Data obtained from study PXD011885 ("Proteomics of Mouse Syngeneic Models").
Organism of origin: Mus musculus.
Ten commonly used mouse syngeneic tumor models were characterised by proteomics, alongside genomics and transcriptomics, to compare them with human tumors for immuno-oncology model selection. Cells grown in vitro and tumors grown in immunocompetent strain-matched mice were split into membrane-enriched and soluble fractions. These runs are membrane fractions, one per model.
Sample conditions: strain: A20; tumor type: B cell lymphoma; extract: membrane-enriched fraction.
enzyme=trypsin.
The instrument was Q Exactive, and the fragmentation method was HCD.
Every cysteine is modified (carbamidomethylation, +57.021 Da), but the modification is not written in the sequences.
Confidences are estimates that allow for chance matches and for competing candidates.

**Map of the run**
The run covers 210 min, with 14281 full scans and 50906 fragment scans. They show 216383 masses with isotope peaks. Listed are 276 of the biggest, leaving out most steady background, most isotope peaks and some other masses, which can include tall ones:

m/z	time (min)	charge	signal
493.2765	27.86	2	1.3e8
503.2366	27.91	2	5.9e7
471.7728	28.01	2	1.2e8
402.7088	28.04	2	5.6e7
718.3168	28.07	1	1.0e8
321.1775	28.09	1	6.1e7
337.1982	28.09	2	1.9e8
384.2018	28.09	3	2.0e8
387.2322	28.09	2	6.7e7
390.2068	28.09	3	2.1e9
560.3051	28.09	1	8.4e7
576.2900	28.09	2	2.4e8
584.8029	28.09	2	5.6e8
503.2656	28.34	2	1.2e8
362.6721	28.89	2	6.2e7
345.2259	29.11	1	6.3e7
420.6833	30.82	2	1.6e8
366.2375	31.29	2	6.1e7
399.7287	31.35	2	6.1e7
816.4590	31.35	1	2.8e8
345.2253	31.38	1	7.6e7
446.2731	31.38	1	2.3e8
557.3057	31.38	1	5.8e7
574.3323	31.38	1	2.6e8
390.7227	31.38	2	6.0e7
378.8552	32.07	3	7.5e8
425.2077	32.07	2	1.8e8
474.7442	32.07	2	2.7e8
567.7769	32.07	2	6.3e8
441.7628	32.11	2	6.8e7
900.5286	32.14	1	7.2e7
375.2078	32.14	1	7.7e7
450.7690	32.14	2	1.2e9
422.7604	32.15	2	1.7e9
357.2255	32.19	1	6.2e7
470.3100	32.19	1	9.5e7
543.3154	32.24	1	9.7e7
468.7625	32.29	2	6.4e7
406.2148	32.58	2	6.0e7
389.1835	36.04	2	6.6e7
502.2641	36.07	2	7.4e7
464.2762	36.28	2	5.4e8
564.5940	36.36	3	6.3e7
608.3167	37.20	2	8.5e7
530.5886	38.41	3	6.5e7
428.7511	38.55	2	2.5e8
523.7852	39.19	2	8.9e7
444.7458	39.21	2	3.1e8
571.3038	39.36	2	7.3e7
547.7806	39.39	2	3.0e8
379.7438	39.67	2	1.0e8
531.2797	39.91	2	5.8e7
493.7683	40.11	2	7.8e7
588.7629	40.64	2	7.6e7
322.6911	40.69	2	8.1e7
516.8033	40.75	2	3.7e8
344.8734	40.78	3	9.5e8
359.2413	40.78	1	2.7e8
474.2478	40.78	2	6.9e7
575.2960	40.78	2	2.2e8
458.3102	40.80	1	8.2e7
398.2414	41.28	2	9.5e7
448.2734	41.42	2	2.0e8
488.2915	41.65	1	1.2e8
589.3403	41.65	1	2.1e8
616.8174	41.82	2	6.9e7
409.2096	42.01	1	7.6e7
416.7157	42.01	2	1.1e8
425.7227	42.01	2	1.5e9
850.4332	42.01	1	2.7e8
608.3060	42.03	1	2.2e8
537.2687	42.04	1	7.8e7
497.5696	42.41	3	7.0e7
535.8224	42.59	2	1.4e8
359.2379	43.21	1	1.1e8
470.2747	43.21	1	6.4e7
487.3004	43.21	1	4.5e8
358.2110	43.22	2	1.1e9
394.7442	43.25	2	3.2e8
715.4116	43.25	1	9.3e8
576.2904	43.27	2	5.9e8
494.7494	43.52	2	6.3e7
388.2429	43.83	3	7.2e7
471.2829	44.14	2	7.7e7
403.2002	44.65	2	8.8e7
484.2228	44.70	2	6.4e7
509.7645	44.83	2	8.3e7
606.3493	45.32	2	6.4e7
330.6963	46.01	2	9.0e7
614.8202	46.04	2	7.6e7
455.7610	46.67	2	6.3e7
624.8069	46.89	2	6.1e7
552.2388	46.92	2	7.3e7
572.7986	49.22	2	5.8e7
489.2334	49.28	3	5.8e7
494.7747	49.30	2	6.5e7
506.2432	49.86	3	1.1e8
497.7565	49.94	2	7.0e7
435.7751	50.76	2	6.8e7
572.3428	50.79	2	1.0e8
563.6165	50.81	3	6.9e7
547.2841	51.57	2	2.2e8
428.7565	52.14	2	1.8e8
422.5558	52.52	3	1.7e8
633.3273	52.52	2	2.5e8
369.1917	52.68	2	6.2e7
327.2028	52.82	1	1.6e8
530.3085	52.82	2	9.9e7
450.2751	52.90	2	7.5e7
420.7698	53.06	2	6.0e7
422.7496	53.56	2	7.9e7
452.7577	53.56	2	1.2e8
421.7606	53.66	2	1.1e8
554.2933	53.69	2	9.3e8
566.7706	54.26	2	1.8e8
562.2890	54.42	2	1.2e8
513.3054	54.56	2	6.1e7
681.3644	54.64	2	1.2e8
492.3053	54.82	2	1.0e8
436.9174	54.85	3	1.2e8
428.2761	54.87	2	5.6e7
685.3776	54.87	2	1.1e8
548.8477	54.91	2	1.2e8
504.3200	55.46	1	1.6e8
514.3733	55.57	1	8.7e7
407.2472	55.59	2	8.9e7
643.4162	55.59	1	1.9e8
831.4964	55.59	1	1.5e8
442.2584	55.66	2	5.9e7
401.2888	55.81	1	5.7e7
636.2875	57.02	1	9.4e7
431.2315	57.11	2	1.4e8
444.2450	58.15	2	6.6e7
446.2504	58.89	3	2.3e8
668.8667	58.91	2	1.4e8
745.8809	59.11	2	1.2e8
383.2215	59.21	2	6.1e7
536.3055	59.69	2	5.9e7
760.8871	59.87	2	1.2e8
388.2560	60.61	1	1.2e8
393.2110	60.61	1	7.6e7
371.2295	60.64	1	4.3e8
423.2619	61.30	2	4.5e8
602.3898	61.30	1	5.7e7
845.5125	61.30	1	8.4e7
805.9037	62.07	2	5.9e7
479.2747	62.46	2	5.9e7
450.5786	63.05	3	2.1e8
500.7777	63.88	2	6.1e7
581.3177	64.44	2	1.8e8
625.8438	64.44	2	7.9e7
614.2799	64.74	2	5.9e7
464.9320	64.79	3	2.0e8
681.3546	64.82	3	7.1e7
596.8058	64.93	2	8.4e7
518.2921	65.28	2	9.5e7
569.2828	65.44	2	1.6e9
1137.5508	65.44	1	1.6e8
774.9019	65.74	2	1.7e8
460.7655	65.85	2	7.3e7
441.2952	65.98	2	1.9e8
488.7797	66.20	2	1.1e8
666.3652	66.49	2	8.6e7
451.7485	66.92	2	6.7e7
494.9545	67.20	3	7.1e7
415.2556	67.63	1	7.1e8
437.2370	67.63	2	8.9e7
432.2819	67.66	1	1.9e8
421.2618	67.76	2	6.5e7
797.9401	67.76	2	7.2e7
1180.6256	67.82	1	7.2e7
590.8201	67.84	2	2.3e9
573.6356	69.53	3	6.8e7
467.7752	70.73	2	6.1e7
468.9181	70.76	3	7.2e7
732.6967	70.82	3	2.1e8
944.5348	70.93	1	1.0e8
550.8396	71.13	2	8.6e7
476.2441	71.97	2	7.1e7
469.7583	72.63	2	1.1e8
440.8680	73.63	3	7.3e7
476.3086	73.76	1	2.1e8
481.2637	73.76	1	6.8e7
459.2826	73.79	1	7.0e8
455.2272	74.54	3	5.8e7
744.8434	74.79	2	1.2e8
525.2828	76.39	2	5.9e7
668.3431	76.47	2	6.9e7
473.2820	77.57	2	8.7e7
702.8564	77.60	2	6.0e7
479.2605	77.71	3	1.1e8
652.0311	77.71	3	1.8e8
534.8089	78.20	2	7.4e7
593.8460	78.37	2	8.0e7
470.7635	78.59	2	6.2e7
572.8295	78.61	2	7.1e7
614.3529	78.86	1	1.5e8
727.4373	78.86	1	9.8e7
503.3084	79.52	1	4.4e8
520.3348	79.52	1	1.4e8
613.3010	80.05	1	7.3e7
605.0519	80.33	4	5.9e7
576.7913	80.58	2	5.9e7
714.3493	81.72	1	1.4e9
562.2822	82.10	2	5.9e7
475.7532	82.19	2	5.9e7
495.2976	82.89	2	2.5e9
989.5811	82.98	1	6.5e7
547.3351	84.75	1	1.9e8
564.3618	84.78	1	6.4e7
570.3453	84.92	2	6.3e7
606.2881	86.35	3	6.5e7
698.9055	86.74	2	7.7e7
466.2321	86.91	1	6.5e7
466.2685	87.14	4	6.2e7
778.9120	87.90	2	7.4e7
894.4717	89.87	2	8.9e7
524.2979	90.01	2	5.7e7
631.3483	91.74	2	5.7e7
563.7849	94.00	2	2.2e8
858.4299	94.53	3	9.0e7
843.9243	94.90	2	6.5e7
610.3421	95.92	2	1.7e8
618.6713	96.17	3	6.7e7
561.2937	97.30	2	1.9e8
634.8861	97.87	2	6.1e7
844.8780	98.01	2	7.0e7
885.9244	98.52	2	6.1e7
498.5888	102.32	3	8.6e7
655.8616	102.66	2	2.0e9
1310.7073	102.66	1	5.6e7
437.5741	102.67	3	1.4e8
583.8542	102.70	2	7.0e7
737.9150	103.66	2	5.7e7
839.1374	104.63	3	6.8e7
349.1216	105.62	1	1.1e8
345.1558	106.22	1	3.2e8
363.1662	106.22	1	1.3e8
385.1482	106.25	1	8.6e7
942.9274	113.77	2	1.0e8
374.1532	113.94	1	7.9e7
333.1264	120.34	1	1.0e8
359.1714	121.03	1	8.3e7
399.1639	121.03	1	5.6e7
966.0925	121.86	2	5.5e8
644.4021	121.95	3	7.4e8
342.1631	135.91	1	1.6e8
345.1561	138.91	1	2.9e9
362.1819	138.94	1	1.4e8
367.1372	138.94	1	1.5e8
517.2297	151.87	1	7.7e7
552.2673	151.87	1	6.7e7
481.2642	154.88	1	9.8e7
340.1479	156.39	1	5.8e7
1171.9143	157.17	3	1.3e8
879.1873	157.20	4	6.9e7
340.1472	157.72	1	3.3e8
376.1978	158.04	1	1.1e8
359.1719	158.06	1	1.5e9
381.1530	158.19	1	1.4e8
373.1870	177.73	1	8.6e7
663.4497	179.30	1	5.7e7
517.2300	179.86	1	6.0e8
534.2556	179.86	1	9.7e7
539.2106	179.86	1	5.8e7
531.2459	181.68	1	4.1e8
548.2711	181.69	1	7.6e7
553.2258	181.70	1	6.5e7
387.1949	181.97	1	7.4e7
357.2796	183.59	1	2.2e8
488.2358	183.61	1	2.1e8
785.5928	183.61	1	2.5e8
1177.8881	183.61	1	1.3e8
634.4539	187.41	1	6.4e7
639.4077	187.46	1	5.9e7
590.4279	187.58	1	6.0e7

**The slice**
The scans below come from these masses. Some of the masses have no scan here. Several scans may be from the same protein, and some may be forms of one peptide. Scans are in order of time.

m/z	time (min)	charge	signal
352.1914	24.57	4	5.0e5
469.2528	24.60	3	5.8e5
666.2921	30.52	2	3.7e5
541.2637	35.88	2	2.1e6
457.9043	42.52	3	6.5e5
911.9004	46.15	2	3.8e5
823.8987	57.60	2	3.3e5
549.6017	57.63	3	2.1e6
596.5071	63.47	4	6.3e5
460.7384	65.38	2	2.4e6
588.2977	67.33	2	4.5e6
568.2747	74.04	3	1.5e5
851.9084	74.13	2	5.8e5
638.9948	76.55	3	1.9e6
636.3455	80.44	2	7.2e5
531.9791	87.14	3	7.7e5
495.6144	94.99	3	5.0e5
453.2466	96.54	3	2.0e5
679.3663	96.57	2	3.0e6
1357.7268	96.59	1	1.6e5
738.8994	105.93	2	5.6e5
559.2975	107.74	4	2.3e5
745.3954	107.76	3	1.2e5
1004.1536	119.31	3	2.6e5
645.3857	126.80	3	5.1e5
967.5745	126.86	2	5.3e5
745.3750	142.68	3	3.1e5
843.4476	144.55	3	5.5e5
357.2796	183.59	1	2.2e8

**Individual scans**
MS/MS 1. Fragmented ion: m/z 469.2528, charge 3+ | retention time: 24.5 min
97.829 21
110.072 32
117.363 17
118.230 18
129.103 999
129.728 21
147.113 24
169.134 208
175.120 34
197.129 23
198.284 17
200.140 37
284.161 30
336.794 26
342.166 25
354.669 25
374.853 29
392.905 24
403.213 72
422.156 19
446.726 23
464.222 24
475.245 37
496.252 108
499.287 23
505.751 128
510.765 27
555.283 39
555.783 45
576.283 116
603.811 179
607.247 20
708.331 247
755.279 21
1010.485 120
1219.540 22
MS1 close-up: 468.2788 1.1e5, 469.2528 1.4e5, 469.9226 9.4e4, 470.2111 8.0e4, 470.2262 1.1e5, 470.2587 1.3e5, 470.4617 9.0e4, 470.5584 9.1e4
Top candidate: AKPVSSKPDSAYR - 0.99
Protein: Fatty acid CoA ligase Acsl3 (Acsl3, Q9CZW4)
Peak assignments:
m/z 708.331: y6
m/z 603.811: y11 2+
m/z 505.751: y9 2+
m/z 1010.485: y9
m/z 496.252: y4
m/z 555.783: y10 2+ isotope
m/z 555.283: y10 2+
m/z 200.140: b2
m/z 175.120: y1
m/z 284.161: PVS internal
m/z 354.669: y6 2+
m/z 499.287: PVSSK internal

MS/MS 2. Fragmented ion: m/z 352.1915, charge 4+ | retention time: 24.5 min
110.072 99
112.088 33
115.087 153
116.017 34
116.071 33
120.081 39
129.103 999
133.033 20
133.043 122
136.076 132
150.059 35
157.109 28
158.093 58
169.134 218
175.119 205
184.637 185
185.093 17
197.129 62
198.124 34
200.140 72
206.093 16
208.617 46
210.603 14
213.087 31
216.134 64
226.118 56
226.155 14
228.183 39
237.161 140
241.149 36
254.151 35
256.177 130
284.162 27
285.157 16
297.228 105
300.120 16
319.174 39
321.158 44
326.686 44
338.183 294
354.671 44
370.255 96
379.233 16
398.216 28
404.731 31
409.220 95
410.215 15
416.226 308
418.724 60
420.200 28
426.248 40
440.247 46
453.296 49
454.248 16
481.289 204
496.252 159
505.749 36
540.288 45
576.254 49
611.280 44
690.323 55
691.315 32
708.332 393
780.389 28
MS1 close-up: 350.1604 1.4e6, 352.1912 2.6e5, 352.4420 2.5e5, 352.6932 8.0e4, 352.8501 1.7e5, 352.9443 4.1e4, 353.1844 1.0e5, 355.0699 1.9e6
Same neutral mass as scan 1, in a different charge state and at about the same time. The peaks in common include that scan's b2, y1, y4, y6, y6 2+ and y9 2+.
Top candidate: AKPVSSKPDSAYR - 0.99
Protein: Fatty acid CoA ligase Acsl3 (Acsl3, Q9CZW4)
Peak assignments:
m/z 708.332: y6
m/z 338.183: y2
m/z 175.119: y1
m/z 496.252: y4
m/z 136.076: immonium Y
m/z 409.220: y3
m/z 200.140: b2
m/z 158.093: y1-NH3
m/z 690.323: y6-H2O
m/z 611.280: y5
m/z 321.158: y2-NH3
m/z 354.671: y6 2+
m/z 505.749: y9 2+
m/z 112.088: immonium R-NH3
m/z 157.109: y1-H2O
m/z 284.162: PVS internal
m/z 379.233: b4-NH3
m/z 300.120: PDS internal

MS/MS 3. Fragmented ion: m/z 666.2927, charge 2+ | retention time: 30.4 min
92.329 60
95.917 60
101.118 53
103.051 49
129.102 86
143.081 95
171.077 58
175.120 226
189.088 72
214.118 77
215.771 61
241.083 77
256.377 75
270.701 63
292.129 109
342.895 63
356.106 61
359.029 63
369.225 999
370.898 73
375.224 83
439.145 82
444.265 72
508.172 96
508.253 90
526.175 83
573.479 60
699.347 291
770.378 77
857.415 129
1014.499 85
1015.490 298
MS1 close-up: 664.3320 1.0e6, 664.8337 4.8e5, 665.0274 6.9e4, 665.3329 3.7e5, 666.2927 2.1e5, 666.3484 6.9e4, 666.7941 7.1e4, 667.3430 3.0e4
Top candidate: EEDTSAGTGDPPR - 0.90
Protein: Ubiquitin carboxyl-terminal hydrolase 5 (Usp5, P56399)
Peak assignments:
m/z 369.225: y3
m/z 699.347: y7
m/z 175.120: y1
m/z 857.415: y9
m/z 770.378: y8
m/z 241.083: b2-H2O
m/z 189.088: TS internal
m/z 356.106: b3-H2O
m/z 171.077: TS-H2O internal

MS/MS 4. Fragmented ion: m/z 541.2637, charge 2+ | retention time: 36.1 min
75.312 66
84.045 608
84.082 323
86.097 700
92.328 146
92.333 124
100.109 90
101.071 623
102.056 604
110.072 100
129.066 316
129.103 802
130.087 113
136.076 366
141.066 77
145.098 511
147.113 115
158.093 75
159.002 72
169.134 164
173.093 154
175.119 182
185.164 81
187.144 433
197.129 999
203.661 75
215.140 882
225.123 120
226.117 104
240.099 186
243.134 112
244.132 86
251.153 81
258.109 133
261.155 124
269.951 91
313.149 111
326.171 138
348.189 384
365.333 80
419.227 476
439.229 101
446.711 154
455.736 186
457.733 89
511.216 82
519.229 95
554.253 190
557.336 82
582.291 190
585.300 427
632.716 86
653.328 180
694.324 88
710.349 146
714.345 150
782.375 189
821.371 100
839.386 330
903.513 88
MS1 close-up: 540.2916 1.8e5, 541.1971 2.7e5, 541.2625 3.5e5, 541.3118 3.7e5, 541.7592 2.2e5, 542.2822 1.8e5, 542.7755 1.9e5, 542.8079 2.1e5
Top candidate: EIEQYASNK - 0.99
Protein: Ras-related protein Rab-30 (Rab30, Q923S9)
Peak assignments:
m/z 215.140: a2
m/z 129.103: y1-H2O
m/z 86.097: immonium L/I
m/z 101.071: immonium Q
m/z 84.045: immonium E-H2O
m/z 102.056: a1
m/z 419.227: y4
m/z 348.189: y3
m/z 136.076: immonium Y
m/z 839.386: y7
m/z 84.082: immonium K-NH3
m/z 582.291: y5
m/z 710.349: y6
m/z 261.155: y2
m/z 225.123: b2-H2O
m/z 147.113: y1
m/z 130.087: y1-NH3
m/z 243.134: b2
m/z 821.371: b7
m/z 244.132: y2-NH3

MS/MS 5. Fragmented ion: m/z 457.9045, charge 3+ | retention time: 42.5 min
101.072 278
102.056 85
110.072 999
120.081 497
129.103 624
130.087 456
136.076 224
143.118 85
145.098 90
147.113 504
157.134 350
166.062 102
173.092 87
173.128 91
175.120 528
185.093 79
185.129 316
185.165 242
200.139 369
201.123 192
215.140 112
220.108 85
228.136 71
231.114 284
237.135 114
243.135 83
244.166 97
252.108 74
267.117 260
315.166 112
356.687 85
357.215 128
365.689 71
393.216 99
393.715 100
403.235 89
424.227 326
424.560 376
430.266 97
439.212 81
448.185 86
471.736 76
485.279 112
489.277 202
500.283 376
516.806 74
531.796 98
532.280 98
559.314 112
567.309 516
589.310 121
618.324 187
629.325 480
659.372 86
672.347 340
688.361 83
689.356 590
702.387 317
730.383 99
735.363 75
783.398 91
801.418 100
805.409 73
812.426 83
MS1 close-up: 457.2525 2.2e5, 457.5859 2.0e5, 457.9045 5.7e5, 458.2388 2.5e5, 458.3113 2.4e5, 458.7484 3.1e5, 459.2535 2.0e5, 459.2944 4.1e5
Top candidate: no peptide assigned

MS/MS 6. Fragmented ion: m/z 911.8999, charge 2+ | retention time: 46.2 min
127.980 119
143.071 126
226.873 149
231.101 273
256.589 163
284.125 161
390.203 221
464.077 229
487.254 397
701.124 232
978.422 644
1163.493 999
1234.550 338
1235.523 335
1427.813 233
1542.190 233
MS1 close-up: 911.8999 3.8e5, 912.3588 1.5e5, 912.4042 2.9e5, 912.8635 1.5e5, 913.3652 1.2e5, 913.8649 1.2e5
Top candidate: YAGPEAAGQGDTDAEAGSR - 0.60
Protein: ATP-dependent RNA helicase DDX51 (Ddx51, Q6P9R1), if the peptide is right
Peak assignments:
m/z 1163.493: y12
m/z 978.422: y10
m/z 1234.550: y13
m/z 390.203: y4
m/z 284.125: GPE internal

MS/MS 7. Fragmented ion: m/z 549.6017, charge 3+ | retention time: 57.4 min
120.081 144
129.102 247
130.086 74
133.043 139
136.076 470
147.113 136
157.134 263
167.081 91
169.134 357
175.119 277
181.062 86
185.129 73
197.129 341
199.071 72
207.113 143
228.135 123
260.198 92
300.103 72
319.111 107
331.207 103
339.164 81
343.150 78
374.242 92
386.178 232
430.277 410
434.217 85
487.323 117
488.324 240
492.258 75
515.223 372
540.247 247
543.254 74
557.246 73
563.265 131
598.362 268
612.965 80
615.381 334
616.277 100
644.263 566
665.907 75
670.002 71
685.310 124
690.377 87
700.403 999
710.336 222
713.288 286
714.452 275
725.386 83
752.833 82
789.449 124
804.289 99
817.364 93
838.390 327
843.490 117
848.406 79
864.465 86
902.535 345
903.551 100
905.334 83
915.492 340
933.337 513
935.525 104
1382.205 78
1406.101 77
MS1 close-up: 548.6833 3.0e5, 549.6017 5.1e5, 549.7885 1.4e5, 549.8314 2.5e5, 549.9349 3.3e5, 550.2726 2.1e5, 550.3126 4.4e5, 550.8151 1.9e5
Top candidate: RNDEECEVQLNIK - 0.99
Protein: B- and T-lymphocyte attenuator (Btla, Q32MV8)
Peak assignments:
m/z 644.263: b5
m/z 933.337: b7
m/z 515.223: b4
m/z 615.381: y5
m/z 714.452: y6
m/z 598.362: y5-NH3
m/z 129.102: y1-H2O
m/z 386.178: b3
m/z 133.043: immonium C(cam)
m/z 147.113: y1
m/z 487.323: y4
m/z 843.490: y7
m/z 804.289: b6
m/z 260.198: y2
m/z 374.242: y3
m/z 130.086: y1-NH3

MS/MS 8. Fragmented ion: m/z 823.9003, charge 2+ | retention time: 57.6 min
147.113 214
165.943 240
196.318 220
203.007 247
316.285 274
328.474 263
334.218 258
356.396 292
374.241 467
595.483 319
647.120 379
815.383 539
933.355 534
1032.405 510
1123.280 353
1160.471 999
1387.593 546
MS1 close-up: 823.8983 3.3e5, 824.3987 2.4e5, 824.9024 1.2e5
The same neutral mass as scan 7, in a different charge state and at about the same time. The peaks in common include that scan's b7, y1 and y3.
Top candidate: RNDEECEVQLNIK - 0.99
Protein: B- and T-lymphocyte attenuator (Btla, Q32MV8)
Peak assignments:
m/z 1160.471: b9
m/z 1387.593: b11
m/z 815.383: precursor-NH3 2+
m/z 933.355: b7
m/z 1032.405: b8
m/z 374.241: y3
m/z 147.113: y1

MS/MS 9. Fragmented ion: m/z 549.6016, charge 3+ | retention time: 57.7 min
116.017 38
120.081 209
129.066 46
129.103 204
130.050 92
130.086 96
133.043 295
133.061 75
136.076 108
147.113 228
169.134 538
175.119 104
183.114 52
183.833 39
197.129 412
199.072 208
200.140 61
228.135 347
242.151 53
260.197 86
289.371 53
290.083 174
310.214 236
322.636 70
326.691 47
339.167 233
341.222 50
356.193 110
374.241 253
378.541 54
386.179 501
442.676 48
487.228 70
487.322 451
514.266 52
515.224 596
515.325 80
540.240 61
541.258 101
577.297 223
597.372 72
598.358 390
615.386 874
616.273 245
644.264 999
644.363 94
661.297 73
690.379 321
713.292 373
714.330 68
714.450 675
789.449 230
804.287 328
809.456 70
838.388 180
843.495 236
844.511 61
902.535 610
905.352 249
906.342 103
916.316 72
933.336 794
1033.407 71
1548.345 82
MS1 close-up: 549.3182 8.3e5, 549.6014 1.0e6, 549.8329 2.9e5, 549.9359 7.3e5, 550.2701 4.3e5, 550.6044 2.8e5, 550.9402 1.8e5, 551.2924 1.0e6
Same precursor as scan 7 and at about the same time. Shared peaks include that scan's b7, y1, y2, y3, y4, y5, y6 and y7.
Top candidate: RNDEECEVQLNIK - 0.99
Protein: B- and T-lymphocyte attenuator (Btla, Q32MV8)
Peak assignments:
m/z 644.264: b5
m/z 615.386: y5
m/z 933.336: b7
m/z 714.450: y6
m/z 515.224: b4
m/z 386.179: b3
m/z 487.322: y4
m/z 598.358: y5-NH3
m/z 228.135: VQ internal
m/z 804.287: b6
m/z 133.043: immonium C(cam)
m/z 374.241: y3
m/z 616.273: a5
m/z 843.495: y7
m/z 147.113: y1
m/z 129.103: y1-H2O
m/z 290.083: EC internal
m/z 356.193: QLN internal
m/z 130.086: y1-NH3
m/z 260.197: y2
m/z 916.316: b7-NH3
m/z 322.636: b5 2+
m/z 487.228: a4
m/z 200.140: VQ-CO internal
m/z 242.151: QL internal
m/z 341.222: VQL internal

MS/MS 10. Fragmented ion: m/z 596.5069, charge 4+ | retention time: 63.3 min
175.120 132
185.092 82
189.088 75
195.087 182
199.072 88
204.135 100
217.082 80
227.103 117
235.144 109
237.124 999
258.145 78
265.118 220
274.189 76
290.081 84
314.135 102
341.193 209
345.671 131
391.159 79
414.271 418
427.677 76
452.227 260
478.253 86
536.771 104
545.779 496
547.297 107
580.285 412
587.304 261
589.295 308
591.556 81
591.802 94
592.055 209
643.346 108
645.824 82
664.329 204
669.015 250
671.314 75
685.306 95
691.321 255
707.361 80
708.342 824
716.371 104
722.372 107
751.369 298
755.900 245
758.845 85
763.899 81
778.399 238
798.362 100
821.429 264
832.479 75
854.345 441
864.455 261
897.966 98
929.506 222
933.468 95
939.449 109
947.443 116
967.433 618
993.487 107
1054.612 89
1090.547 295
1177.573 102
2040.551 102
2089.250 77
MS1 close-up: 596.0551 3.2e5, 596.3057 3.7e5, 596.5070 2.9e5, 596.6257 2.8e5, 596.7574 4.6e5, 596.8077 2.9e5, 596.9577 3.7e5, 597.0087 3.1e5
Top candidate: TYSECEDGTYSPEISWHHGK - 0.99
Protein: Phosphatidylserine synthase 1 (Ptdss1, Q99LH2)
Peak assignments:
m/z 237.124: a2
m/z 545.779: y9 2+
m/z 580.285: y10-H2O 2+
m/z 589.295: y10 2+
m/z 751.369: y6
m/z 1090.547: y9
m/z 864.455: y7
m/z 265.118: b2
m/z 341.193: y3
m/z 664.329: y5
m/z 993.487: y8
m/z 536.771: y9-H2O 2+
m/z 1177.573: y10
m/z 314.135: SPE internal
m/z 204.135: y2
m/z 798.362: y14-H2O 2+
m/z 478.253: y4

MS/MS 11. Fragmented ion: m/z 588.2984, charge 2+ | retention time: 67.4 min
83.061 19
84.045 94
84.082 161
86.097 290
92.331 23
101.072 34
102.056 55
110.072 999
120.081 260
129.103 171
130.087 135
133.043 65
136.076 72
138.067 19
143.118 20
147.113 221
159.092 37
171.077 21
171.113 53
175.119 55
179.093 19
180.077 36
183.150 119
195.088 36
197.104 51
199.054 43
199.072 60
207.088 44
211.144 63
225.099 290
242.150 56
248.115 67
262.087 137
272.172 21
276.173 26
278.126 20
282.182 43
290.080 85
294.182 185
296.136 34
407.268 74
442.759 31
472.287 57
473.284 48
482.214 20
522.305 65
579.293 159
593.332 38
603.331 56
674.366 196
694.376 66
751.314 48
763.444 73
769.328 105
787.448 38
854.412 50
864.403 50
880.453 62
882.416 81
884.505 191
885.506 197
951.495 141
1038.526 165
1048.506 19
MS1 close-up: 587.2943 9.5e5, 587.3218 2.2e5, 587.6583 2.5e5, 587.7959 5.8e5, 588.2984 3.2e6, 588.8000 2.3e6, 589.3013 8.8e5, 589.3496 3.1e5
Top candidate: HSAWTGELFK - 0.99
Protein: B- and T-lymphocyte attenuator (Btla, Q32MV8)
Peak assignments:
m/z 110.072: immonium H
m/z 86.097: immonium L/I
m/z 225.099: b2
m/z 120.081: immonium F
m/z 147.113: y1
m/z 294.182: y2
m/z 129.103: y1-H2O
m/z 1038.526: y9
m/z 84.082: immonium K-NH3
m/z 579.293: precursor-H2O 2+
m/z 951.495: y8
m/z 130.087: y1-NH3
m/z 769.328: b7
m/z 84.045: immonium E-H2O
m/z 882.416: b8
m/z 407.268: y3
m/z 694.376: y6
m/z 880.453: y7
m/z 102.056: immonium E
m/z 197.104: a2
m/z 864.403: b8-H2O
m/z 854.412: a8
m/z 751.314: b7-H2O
m/z 207.088: b2-H2O
m/z 593.332: y5
m/z 159.092: immonium W
m/z 296.136: b3
m/z 276.173: y2-H2O
m/z 278.126: b3-H2O
m/z 482.214: b4
Probable second peptide in the scan: CEPIAMTVPR, 2+, precursor 587.29. Ions: y1 175.119, y2 272.172, b2 290.080, y4 472.287, y5 603.331, y6 674.366, y7 787.448, y8 884.505

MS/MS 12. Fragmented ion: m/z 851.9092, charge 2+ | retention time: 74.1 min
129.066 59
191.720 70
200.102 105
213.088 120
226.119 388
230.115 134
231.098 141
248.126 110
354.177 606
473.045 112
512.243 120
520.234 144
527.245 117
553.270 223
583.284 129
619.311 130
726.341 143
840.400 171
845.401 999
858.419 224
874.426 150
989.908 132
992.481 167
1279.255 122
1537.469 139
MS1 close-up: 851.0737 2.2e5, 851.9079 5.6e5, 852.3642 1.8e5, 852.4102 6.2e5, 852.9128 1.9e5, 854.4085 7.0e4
Top candidate: ASPQQAQFPEVGSGAQT - 0.90
Protein: Isoform 2 of Probable thioesterase PNKD (Pnkd, Q69ZP3-2)
Peak assignments:
m/z 845.401: y9
m/z 354.177: PQQ internal
m/z 226.119: PQ internal
m/z 858.419: b8
m/z 840.400: b8-H2O
m/z 992.481: y10
m/z 520.234: y6
m/z 231.098: y2-NH3
m/z 230.115: y2-H2O
m/z 619.311: y7
m/z 583.284: b6
m/z 512.243: b5
m/z 527.245: PEVGSG internal
m/z 248.126: y2
m/z 200.102: QA internal
m/z 129.066: GA internal

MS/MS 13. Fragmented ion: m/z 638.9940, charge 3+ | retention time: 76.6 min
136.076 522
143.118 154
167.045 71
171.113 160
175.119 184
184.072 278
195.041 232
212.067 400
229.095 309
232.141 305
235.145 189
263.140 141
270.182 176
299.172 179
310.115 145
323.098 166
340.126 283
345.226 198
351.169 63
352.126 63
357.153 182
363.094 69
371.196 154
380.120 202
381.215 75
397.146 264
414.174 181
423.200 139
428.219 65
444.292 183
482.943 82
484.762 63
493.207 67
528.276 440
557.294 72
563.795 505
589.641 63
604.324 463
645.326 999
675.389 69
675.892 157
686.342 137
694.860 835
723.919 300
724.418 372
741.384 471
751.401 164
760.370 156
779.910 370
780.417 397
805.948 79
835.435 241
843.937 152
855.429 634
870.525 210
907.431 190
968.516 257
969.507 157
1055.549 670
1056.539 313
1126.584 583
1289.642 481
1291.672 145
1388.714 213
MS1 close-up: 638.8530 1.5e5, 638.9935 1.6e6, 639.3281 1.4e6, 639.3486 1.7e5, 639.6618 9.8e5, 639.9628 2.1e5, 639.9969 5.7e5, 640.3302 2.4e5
Top candidate: NNQGIVYASLNHCVIGR - 0.99
Protein: B- and T-lymphocyte attenuator (Btla, Q32MV8)
Peak assignments:
m/z 645.326: y11 2+
m/z 694.860: y12 2+
m/z 1055.549: y9
m/z 855.429: y7
m/z 1126.584: y10
m/z 136.076: immonium Y
m/z 563.795: y10 2+
m/z 1289.642: y11
m/z 741.384: y6
m/z 604.324: y5
m/z 528.276: y9 2+
m/z 212.067: b2-NH3
m/z 780.417: y14 2+ isotope
m/z 779.910: y14 2+
m/z 229.095: b2
m/z 232.141: y2
m/z 340.126: b3-NH3
m/z 397.146: b4-NH3
m/z 968.516: y8
m/z 835.435: y15-NH3 2+
m/z 1388.714: y12
m/z 345.226: y3
m/z 235.145: VY-CO internal
m/z 175.119: y1
m/z 444.292: y4
m/z 357.153: b3
m/z 414.174: b4
m/z 299.172: QGI internal
m/z 270.182: GIV internal
m/z 751.401: y13 2+
m/z 171.113: GI internal
m/z 143.118: GI-CO internal
m/z 371.196: y6 2+
m/z 843.937: y15 2+
m/z 263.140: VY internal
m/z 686.342: y12-NH3 2+
m/z 428.219: y7 2+
m/z 484.762: y8 2+

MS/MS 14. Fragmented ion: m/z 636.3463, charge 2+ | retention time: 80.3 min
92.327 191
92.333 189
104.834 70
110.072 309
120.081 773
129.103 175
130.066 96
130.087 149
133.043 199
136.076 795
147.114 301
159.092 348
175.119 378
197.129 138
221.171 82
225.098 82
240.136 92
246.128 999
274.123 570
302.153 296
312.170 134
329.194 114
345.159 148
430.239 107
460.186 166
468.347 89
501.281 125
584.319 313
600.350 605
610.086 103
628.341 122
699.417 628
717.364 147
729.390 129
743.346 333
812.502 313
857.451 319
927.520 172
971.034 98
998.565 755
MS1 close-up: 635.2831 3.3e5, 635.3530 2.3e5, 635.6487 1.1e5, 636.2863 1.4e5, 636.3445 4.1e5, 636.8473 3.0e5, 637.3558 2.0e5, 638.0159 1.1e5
Top candidate: CLADIVVATPGR - 0.99
Protein: ATP-dependent RNA helicase DDX51 (Ddx51, Q6P9R1)
Peak assignments:
m/z 246.128: a2
m/z 998.565: y10
m/z 699.417: y7
m/z 600.350: y6
m/z 274.123: b2
m/z 175.119: y1
m/z 812.502: y8
m/z 133.043: a1
m/z 927.520: y9
m/z 460.186: b4
m/z 345.159: b3
m/z 312.170: y3-NH3
m/z 501.281: y5
m/z 329.194: y3
m/z 430.239: y4

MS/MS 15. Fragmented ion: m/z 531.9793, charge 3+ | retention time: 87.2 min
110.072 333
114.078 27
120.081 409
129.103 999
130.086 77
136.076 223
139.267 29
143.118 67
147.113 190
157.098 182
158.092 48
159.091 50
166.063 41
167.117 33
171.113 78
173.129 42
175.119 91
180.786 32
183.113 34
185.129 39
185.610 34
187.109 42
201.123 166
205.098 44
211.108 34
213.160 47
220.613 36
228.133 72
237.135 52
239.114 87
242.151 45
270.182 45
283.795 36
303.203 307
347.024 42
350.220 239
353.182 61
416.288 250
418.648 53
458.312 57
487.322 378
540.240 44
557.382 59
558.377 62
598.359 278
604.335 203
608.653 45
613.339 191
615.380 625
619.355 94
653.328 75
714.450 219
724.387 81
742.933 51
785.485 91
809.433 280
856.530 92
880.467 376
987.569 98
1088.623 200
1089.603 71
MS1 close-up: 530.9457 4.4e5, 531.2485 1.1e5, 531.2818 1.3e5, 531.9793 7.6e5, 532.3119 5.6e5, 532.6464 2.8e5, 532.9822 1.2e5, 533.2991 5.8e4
Top candidate: GVIVHTMAAVQALGVK - 0.99
Protein: Fatty acid CoA ligase Acsl3 (Acsl3, Q9CZW4)
Peak assignments:
m/z 129.103: a2
m/z 615.380: y6
m/z 487.322: y5
m/z 880.467: b9
m/z 110.072: immonium H
m/z 303.203: y3
m/z 809.433: b8
m/z 598.359: y6-NH3
m/z 416.288: y4
m/z 350.220: IVH internal
m/z 714.450: y7
m/z 604.335: y12-H2O 2+
m/z 1088.623: y11
m/z 613.339: y12 2+
m/z 147.113: y1
m/z 157.098: b2
m/z 987.569: y10
m/z 856.530: y9
m/z 785.485: y8
m/z 239.114: HT internal
m/z 171.113: AV internal
m/z 130.086: y1-NH3
m/z 228.133: VQ internal
m/z 1089.603: b11-H2O
m/z 143.118: AV-CO internal
m/z 237.135: VH internal
m/z 213.160: VI internal
m/z 270.182: b3
m/z 242.151: AAV internal
m/z 185.129: AL internal

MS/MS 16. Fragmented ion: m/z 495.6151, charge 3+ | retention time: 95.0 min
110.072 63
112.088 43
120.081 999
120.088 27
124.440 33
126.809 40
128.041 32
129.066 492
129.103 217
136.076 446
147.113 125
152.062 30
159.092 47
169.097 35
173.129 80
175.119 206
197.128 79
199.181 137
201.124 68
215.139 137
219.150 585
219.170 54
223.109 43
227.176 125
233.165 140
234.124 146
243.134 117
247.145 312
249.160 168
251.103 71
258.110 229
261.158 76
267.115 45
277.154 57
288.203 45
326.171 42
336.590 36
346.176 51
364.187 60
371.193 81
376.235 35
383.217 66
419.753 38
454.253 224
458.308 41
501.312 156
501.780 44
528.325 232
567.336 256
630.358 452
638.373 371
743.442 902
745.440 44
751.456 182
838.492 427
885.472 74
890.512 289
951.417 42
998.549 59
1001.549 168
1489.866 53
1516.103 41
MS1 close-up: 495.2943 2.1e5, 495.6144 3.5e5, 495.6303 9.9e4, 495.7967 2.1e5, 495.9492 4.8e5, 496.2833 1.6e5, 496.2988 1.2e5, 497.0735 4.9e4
Top candidate: GAEILYSLALAHAR - 0.99
Protein: Alpha-mannosidase 2x (Man2a2, Q8BRK9)
Peak assignments:
m/z 129.066: b2
m/z 136.076: immonium Y
m/z 838.492: y8
m/z 638.373: y6
m/z 567.336: y5
m/z 258.110: b3
m/z 454.253: y4
m/z 175.119: y1
m/z 751.456: y7
m/z 1001.549: y9
m/z 371.193: b4
m/z 383.217: y3
m/z 110.072: immonium H
m/z 364.187: LYS internal
m/z 346.176: LYS-H2O internal
m/z 112.088: immonium R-NH3
m/z 419.753: y8 2+
m/z 376.235: y7 2+

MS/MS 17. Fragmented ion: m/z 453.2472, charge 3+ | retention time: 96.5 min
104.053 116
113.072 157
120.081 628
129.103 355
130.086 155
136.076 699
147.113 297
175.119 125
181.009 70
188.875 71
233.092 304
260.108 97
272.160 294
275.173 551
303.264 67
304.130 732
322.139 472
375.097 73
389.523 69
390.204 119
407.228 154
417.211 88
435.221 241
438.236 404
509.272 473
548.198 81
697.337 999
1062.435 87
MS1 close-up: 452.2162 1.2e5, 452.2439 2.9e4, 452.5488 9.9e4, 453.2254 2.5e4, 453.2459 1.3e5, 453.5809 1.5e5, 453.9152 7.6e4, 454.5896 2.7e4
Top candidate: YSALIIGMAYGAK - 0.99
Protein: ATP synthase F(0) complex subunit e, mitochondrial (Atp5me, Q06185)
Peak assignments:
m/z 697.337: y7
m/z 304.130: b3-H2O
m/z 136.076: immonium Y
m/z 275.173: y3
m/z 509.272: y5
m/z 322.139: b3
m/z 438.236: y4
m/z 129.103: y1-H2O
m/z 233.092: b2-H2O
m/z 147.113: y1
m/z 272.160: SAL internal
m/z 435.221: b4
m/z 130.086: y1-NH3
m/z 407.228: a4
m/z 104.053: immonium M
m/z 260.108: GMA internal
m/z 417.211: b4-H2O

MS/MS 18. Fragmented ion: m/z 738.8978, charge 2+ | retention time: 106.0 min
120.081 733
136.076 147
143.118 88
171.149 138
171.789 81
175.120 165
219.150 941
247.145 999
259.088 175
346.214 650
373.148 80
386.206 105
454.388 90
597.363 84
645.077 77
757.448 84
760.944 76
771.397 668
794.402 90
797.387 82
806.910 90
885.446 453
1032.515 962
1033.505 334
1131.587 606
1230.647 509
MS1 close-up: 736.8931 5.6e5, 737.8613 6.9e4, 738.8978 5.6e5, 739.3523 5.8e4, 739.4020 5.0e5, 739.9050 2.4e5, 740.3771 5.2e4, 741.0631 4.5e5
Top candidate: FVVVFNPLEQER - 0.99
Protein: Alpha-mannosidase 2x (Man2a2, Q8BRK9)
Peak assignments:
m/z 247.145: b2
m/z 1032.515: y8
m/z 219.150: a2
m/z 120.081: immonium F
m/z 771.397: y6
m/z 346.214: b3
m/z 1131.587: y9
m/z 1230.647: y10
m/z 885.446: y7
m/z 175.120: y1
m/z 386.206: y6 2+

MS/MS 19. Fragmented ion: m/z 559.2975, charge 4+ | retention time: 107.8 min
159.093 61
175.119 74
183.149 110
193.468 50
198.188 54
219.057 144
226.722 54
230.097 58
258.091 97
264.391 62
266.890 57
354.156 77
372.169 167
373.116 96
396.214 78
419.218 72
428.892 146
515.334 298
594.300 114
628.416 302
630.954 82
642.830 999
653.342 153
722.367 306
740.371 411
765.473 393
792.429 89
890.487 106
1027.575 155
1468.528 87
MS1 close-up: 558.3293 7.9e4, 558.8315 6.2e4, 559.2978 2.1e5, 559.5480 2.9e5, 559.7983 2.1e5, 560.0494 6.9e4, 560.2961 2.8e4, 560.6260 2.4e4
Top candidate: SFHPLASPLPCDFHLLNLR - 0.99
Protein: Alpha-mannosidase 2x (Man2a2, Q8BRK9)
Peak assignments:
m/z 642.830: y10 2+
m/z 740.371: b7
m/z 765.473: y6
m/z 722.367: b7-H2O
m/z 628.416: y5
m/z 515.334: y4
m/z 372.169: b3
m/z 1027.575: y8
m/z 653.342: b6
m/z 428.892: y10 3+
m/z 594.300: y9 2+
m/z 258.091: PC internal
m/z 373.116: PCD internal
m/z 354.156: b3-H2O
m/z 175.119: y1
m/z 419.218: b8 2+
m/z 230.097: PC-CO internal

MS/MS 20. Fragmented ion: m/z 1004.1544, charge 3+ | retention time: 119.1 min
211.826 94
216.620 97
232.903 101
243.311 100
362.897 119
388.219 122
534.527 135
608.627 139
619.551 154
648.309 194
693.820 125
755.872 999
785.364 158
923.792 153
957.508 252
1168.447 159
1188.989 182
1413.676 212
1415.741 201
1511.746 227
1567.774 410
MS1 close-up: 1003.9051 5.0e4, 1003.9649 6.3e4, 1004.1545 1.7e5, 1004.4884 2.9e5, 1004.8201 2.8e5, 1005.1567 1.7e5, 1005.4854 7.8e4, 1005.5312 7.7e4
Top candidate: GPQFDLIDESNNIGPPMNNPVLMEGPSK - 0.60
Protein: Serglycin (Srgn, P13609), if the peptide is right
Peak assignments:
m/z 755.872: y14 2+
m/z 1567.774: y15
m/z 957.508: y9
m/z 1413.676: y13
m/z 648.309: y6
m/z 388.219: y4

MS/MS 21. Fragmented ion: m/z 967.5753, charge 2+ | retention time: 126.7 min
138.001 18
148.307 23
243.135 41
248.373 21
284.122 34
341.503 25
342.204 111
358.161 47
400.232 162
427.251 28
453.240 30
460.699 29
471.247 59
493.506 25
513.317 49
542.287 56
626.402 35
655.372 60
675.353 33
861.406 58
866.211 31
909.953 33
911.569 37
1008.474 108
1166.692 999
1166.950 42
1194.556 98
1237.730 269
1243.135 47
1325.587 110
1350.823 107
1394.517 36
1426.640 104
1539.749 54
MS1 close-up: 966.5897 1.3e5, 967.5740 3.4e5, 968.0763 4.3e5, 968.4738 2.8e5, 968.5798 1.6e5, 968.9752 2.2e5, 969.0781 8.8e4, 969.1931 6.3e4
Top candidate: LLDLELAPSASVVLLPAGR - 0.90
Peak assignments:
m/z 1166.692: y12
m/z 1237.730: y13
m/z 400.232: y4
m/z 342.204: b3
m/z 1350.823: y14
m/z 471.247: LDLE internal
m/z 513.317: y5
m/z 358.161: DLE internal
m/z 243.135: LE internal
m/z 911.569: y9
m/z 626.402: y6

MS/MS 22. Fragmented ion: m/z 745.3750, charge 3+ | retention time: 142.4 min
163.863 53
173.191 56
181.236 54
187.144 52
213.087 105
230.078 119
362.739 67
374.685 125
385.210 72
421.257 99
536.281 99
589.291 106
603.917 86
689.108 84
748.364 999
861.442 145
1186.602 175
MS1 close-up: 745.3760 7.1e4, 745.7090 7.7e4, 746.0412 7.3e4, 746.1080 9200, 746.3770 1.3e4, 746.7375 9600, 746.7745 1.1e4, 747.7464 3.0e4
Top candidate: NDVFDSLGISPDLLPDDFVR - 0.90
Protein: SUMO-activating enzyme subunit 1 (Sae1, Q9R1T2)
Peak assignments:
m/z 748.364: y6
m/z 1186.602: y10
m/z 861.442: y7
m/z 374.685: y6 2+
m/z 230.078: b2
m/z 213.087: PD internal
m/z 536.281: y4
m/z 421.257: y3

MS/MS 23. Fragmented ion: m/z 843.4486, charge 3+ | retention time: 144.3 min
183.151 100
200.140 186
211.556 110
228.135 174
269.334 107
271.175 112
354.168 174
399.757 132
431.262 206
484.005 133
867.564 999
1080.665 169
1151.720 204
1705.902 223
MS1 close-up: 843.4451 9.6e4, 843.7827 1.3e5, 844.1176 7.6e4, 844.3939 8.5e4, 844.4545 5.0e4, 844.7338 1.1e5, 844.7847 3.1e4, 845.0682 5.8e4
Top candidate: EELDSLMTDETIANVPILILGNK - 0.60
Protein: Small COPII coat GTPase SAR1B (Sar1b, Q9CQC9), if the peptide is right
Peak assignments:
m/z 867.564: y8
m/z 431.262: y4
m/z 1151.720: y11
m/z 354.168: b3-H2O
m/z 1080.665: y10

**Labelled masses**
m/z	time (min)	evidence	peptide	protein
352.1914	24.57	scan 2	AKPVSSKPDSAYR	Acsl3
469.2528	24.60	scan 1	AKPVSSKPDSAYR	Acsl3
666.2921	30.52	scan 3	EEDTSAGTGDPPR	Usp5
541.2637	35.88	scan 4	EIEQYASNK	Rab30
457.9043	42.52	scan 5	unknown	-
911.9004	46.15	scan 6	YAGPEAAGQGDTDAEAGSR (uncertain)	Ddx51, if the peptide is right
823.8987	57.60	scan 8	RNDEECEVQLNIK	Btla
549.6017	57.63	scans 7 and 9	RNDEECEVQLNIK	Btla
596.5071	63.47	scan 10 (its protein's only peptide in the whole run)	TYSECEDGTYSPEISWHHGK	Ptdss1 (rests on one peptide)
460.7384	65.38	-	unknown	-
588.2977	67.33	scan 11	HSAWTGELFK	Btla
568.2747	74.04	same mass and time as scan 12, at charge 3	ASPQQAQFPEVGSGAQT	Pnkd
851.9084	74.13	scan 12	ASPQQAQFPEVGSGAQT	Pnkd
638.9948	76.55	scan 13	NNQGIVYASLNHCVIGR	Btla
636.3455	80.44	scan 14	CLADIVVATPGR	Ddx51
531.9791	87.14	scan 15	GVIVHTMAAVQALGVK	Acsl3
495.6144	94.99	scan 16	GAEILYSLALAHAR	Man2a2
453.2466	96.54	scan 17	YSALIIGMAYGAK	Atp5me
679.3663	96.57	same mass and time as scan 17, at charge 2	YSALIIGMAYGAK	Atp5me
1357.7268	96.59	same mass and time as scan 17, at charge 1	YSALIIGMAYGAK	Atp5me
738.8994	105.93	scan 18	FVVVFNPLEQER	Man2a2
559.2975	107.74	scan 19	SFHPLASPLPCDFHLLNLR	Man2a2
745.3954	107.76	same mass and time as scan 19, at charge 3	SFHPLASPLPCDFHLLNLR	Man2a2
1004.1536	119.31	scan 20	GPQFDLIDESNNIGPPMNNPVLMEGPSK (uncertain)	Srgn, if the peptide is right
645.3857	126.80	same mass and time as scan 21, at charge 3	LLDLELAPSASVVLLPAGR	-
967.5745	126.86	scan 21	LLDLELAPSASVVLLPAGR	-
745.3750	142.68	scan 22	NDVFDSLGISPDLLPDDFVR	Sae1
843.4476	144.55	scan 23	EELDSLMTDETIANVPILILGNK (uncertain)	Sar1b, if the peptide is right
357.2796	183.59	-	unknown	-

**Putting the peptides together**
- Scans 1, 2 and 15: 2 peptides of Fatty acid CoA ligase Acsl3 (Acsl3, Q9CZW4). These scans cover residues 57-69 and 250-265 of its 720 residues.
- Scans 7, 8, 9, 11 and 13: 3 peptides of B- and T-lymphocyte attenuator (Btla, Q32MV8). These scans cover residues 35-47, 52-61 and 268-284 of its 306 residues.
- Scans 16, 18 and 19: 3 peptides of Alpha-mannosidase 2x (Man2a2, Q8BRK9). These scans cover residues 527-540, 649-660 and 1043-1061 of its 1152 residues.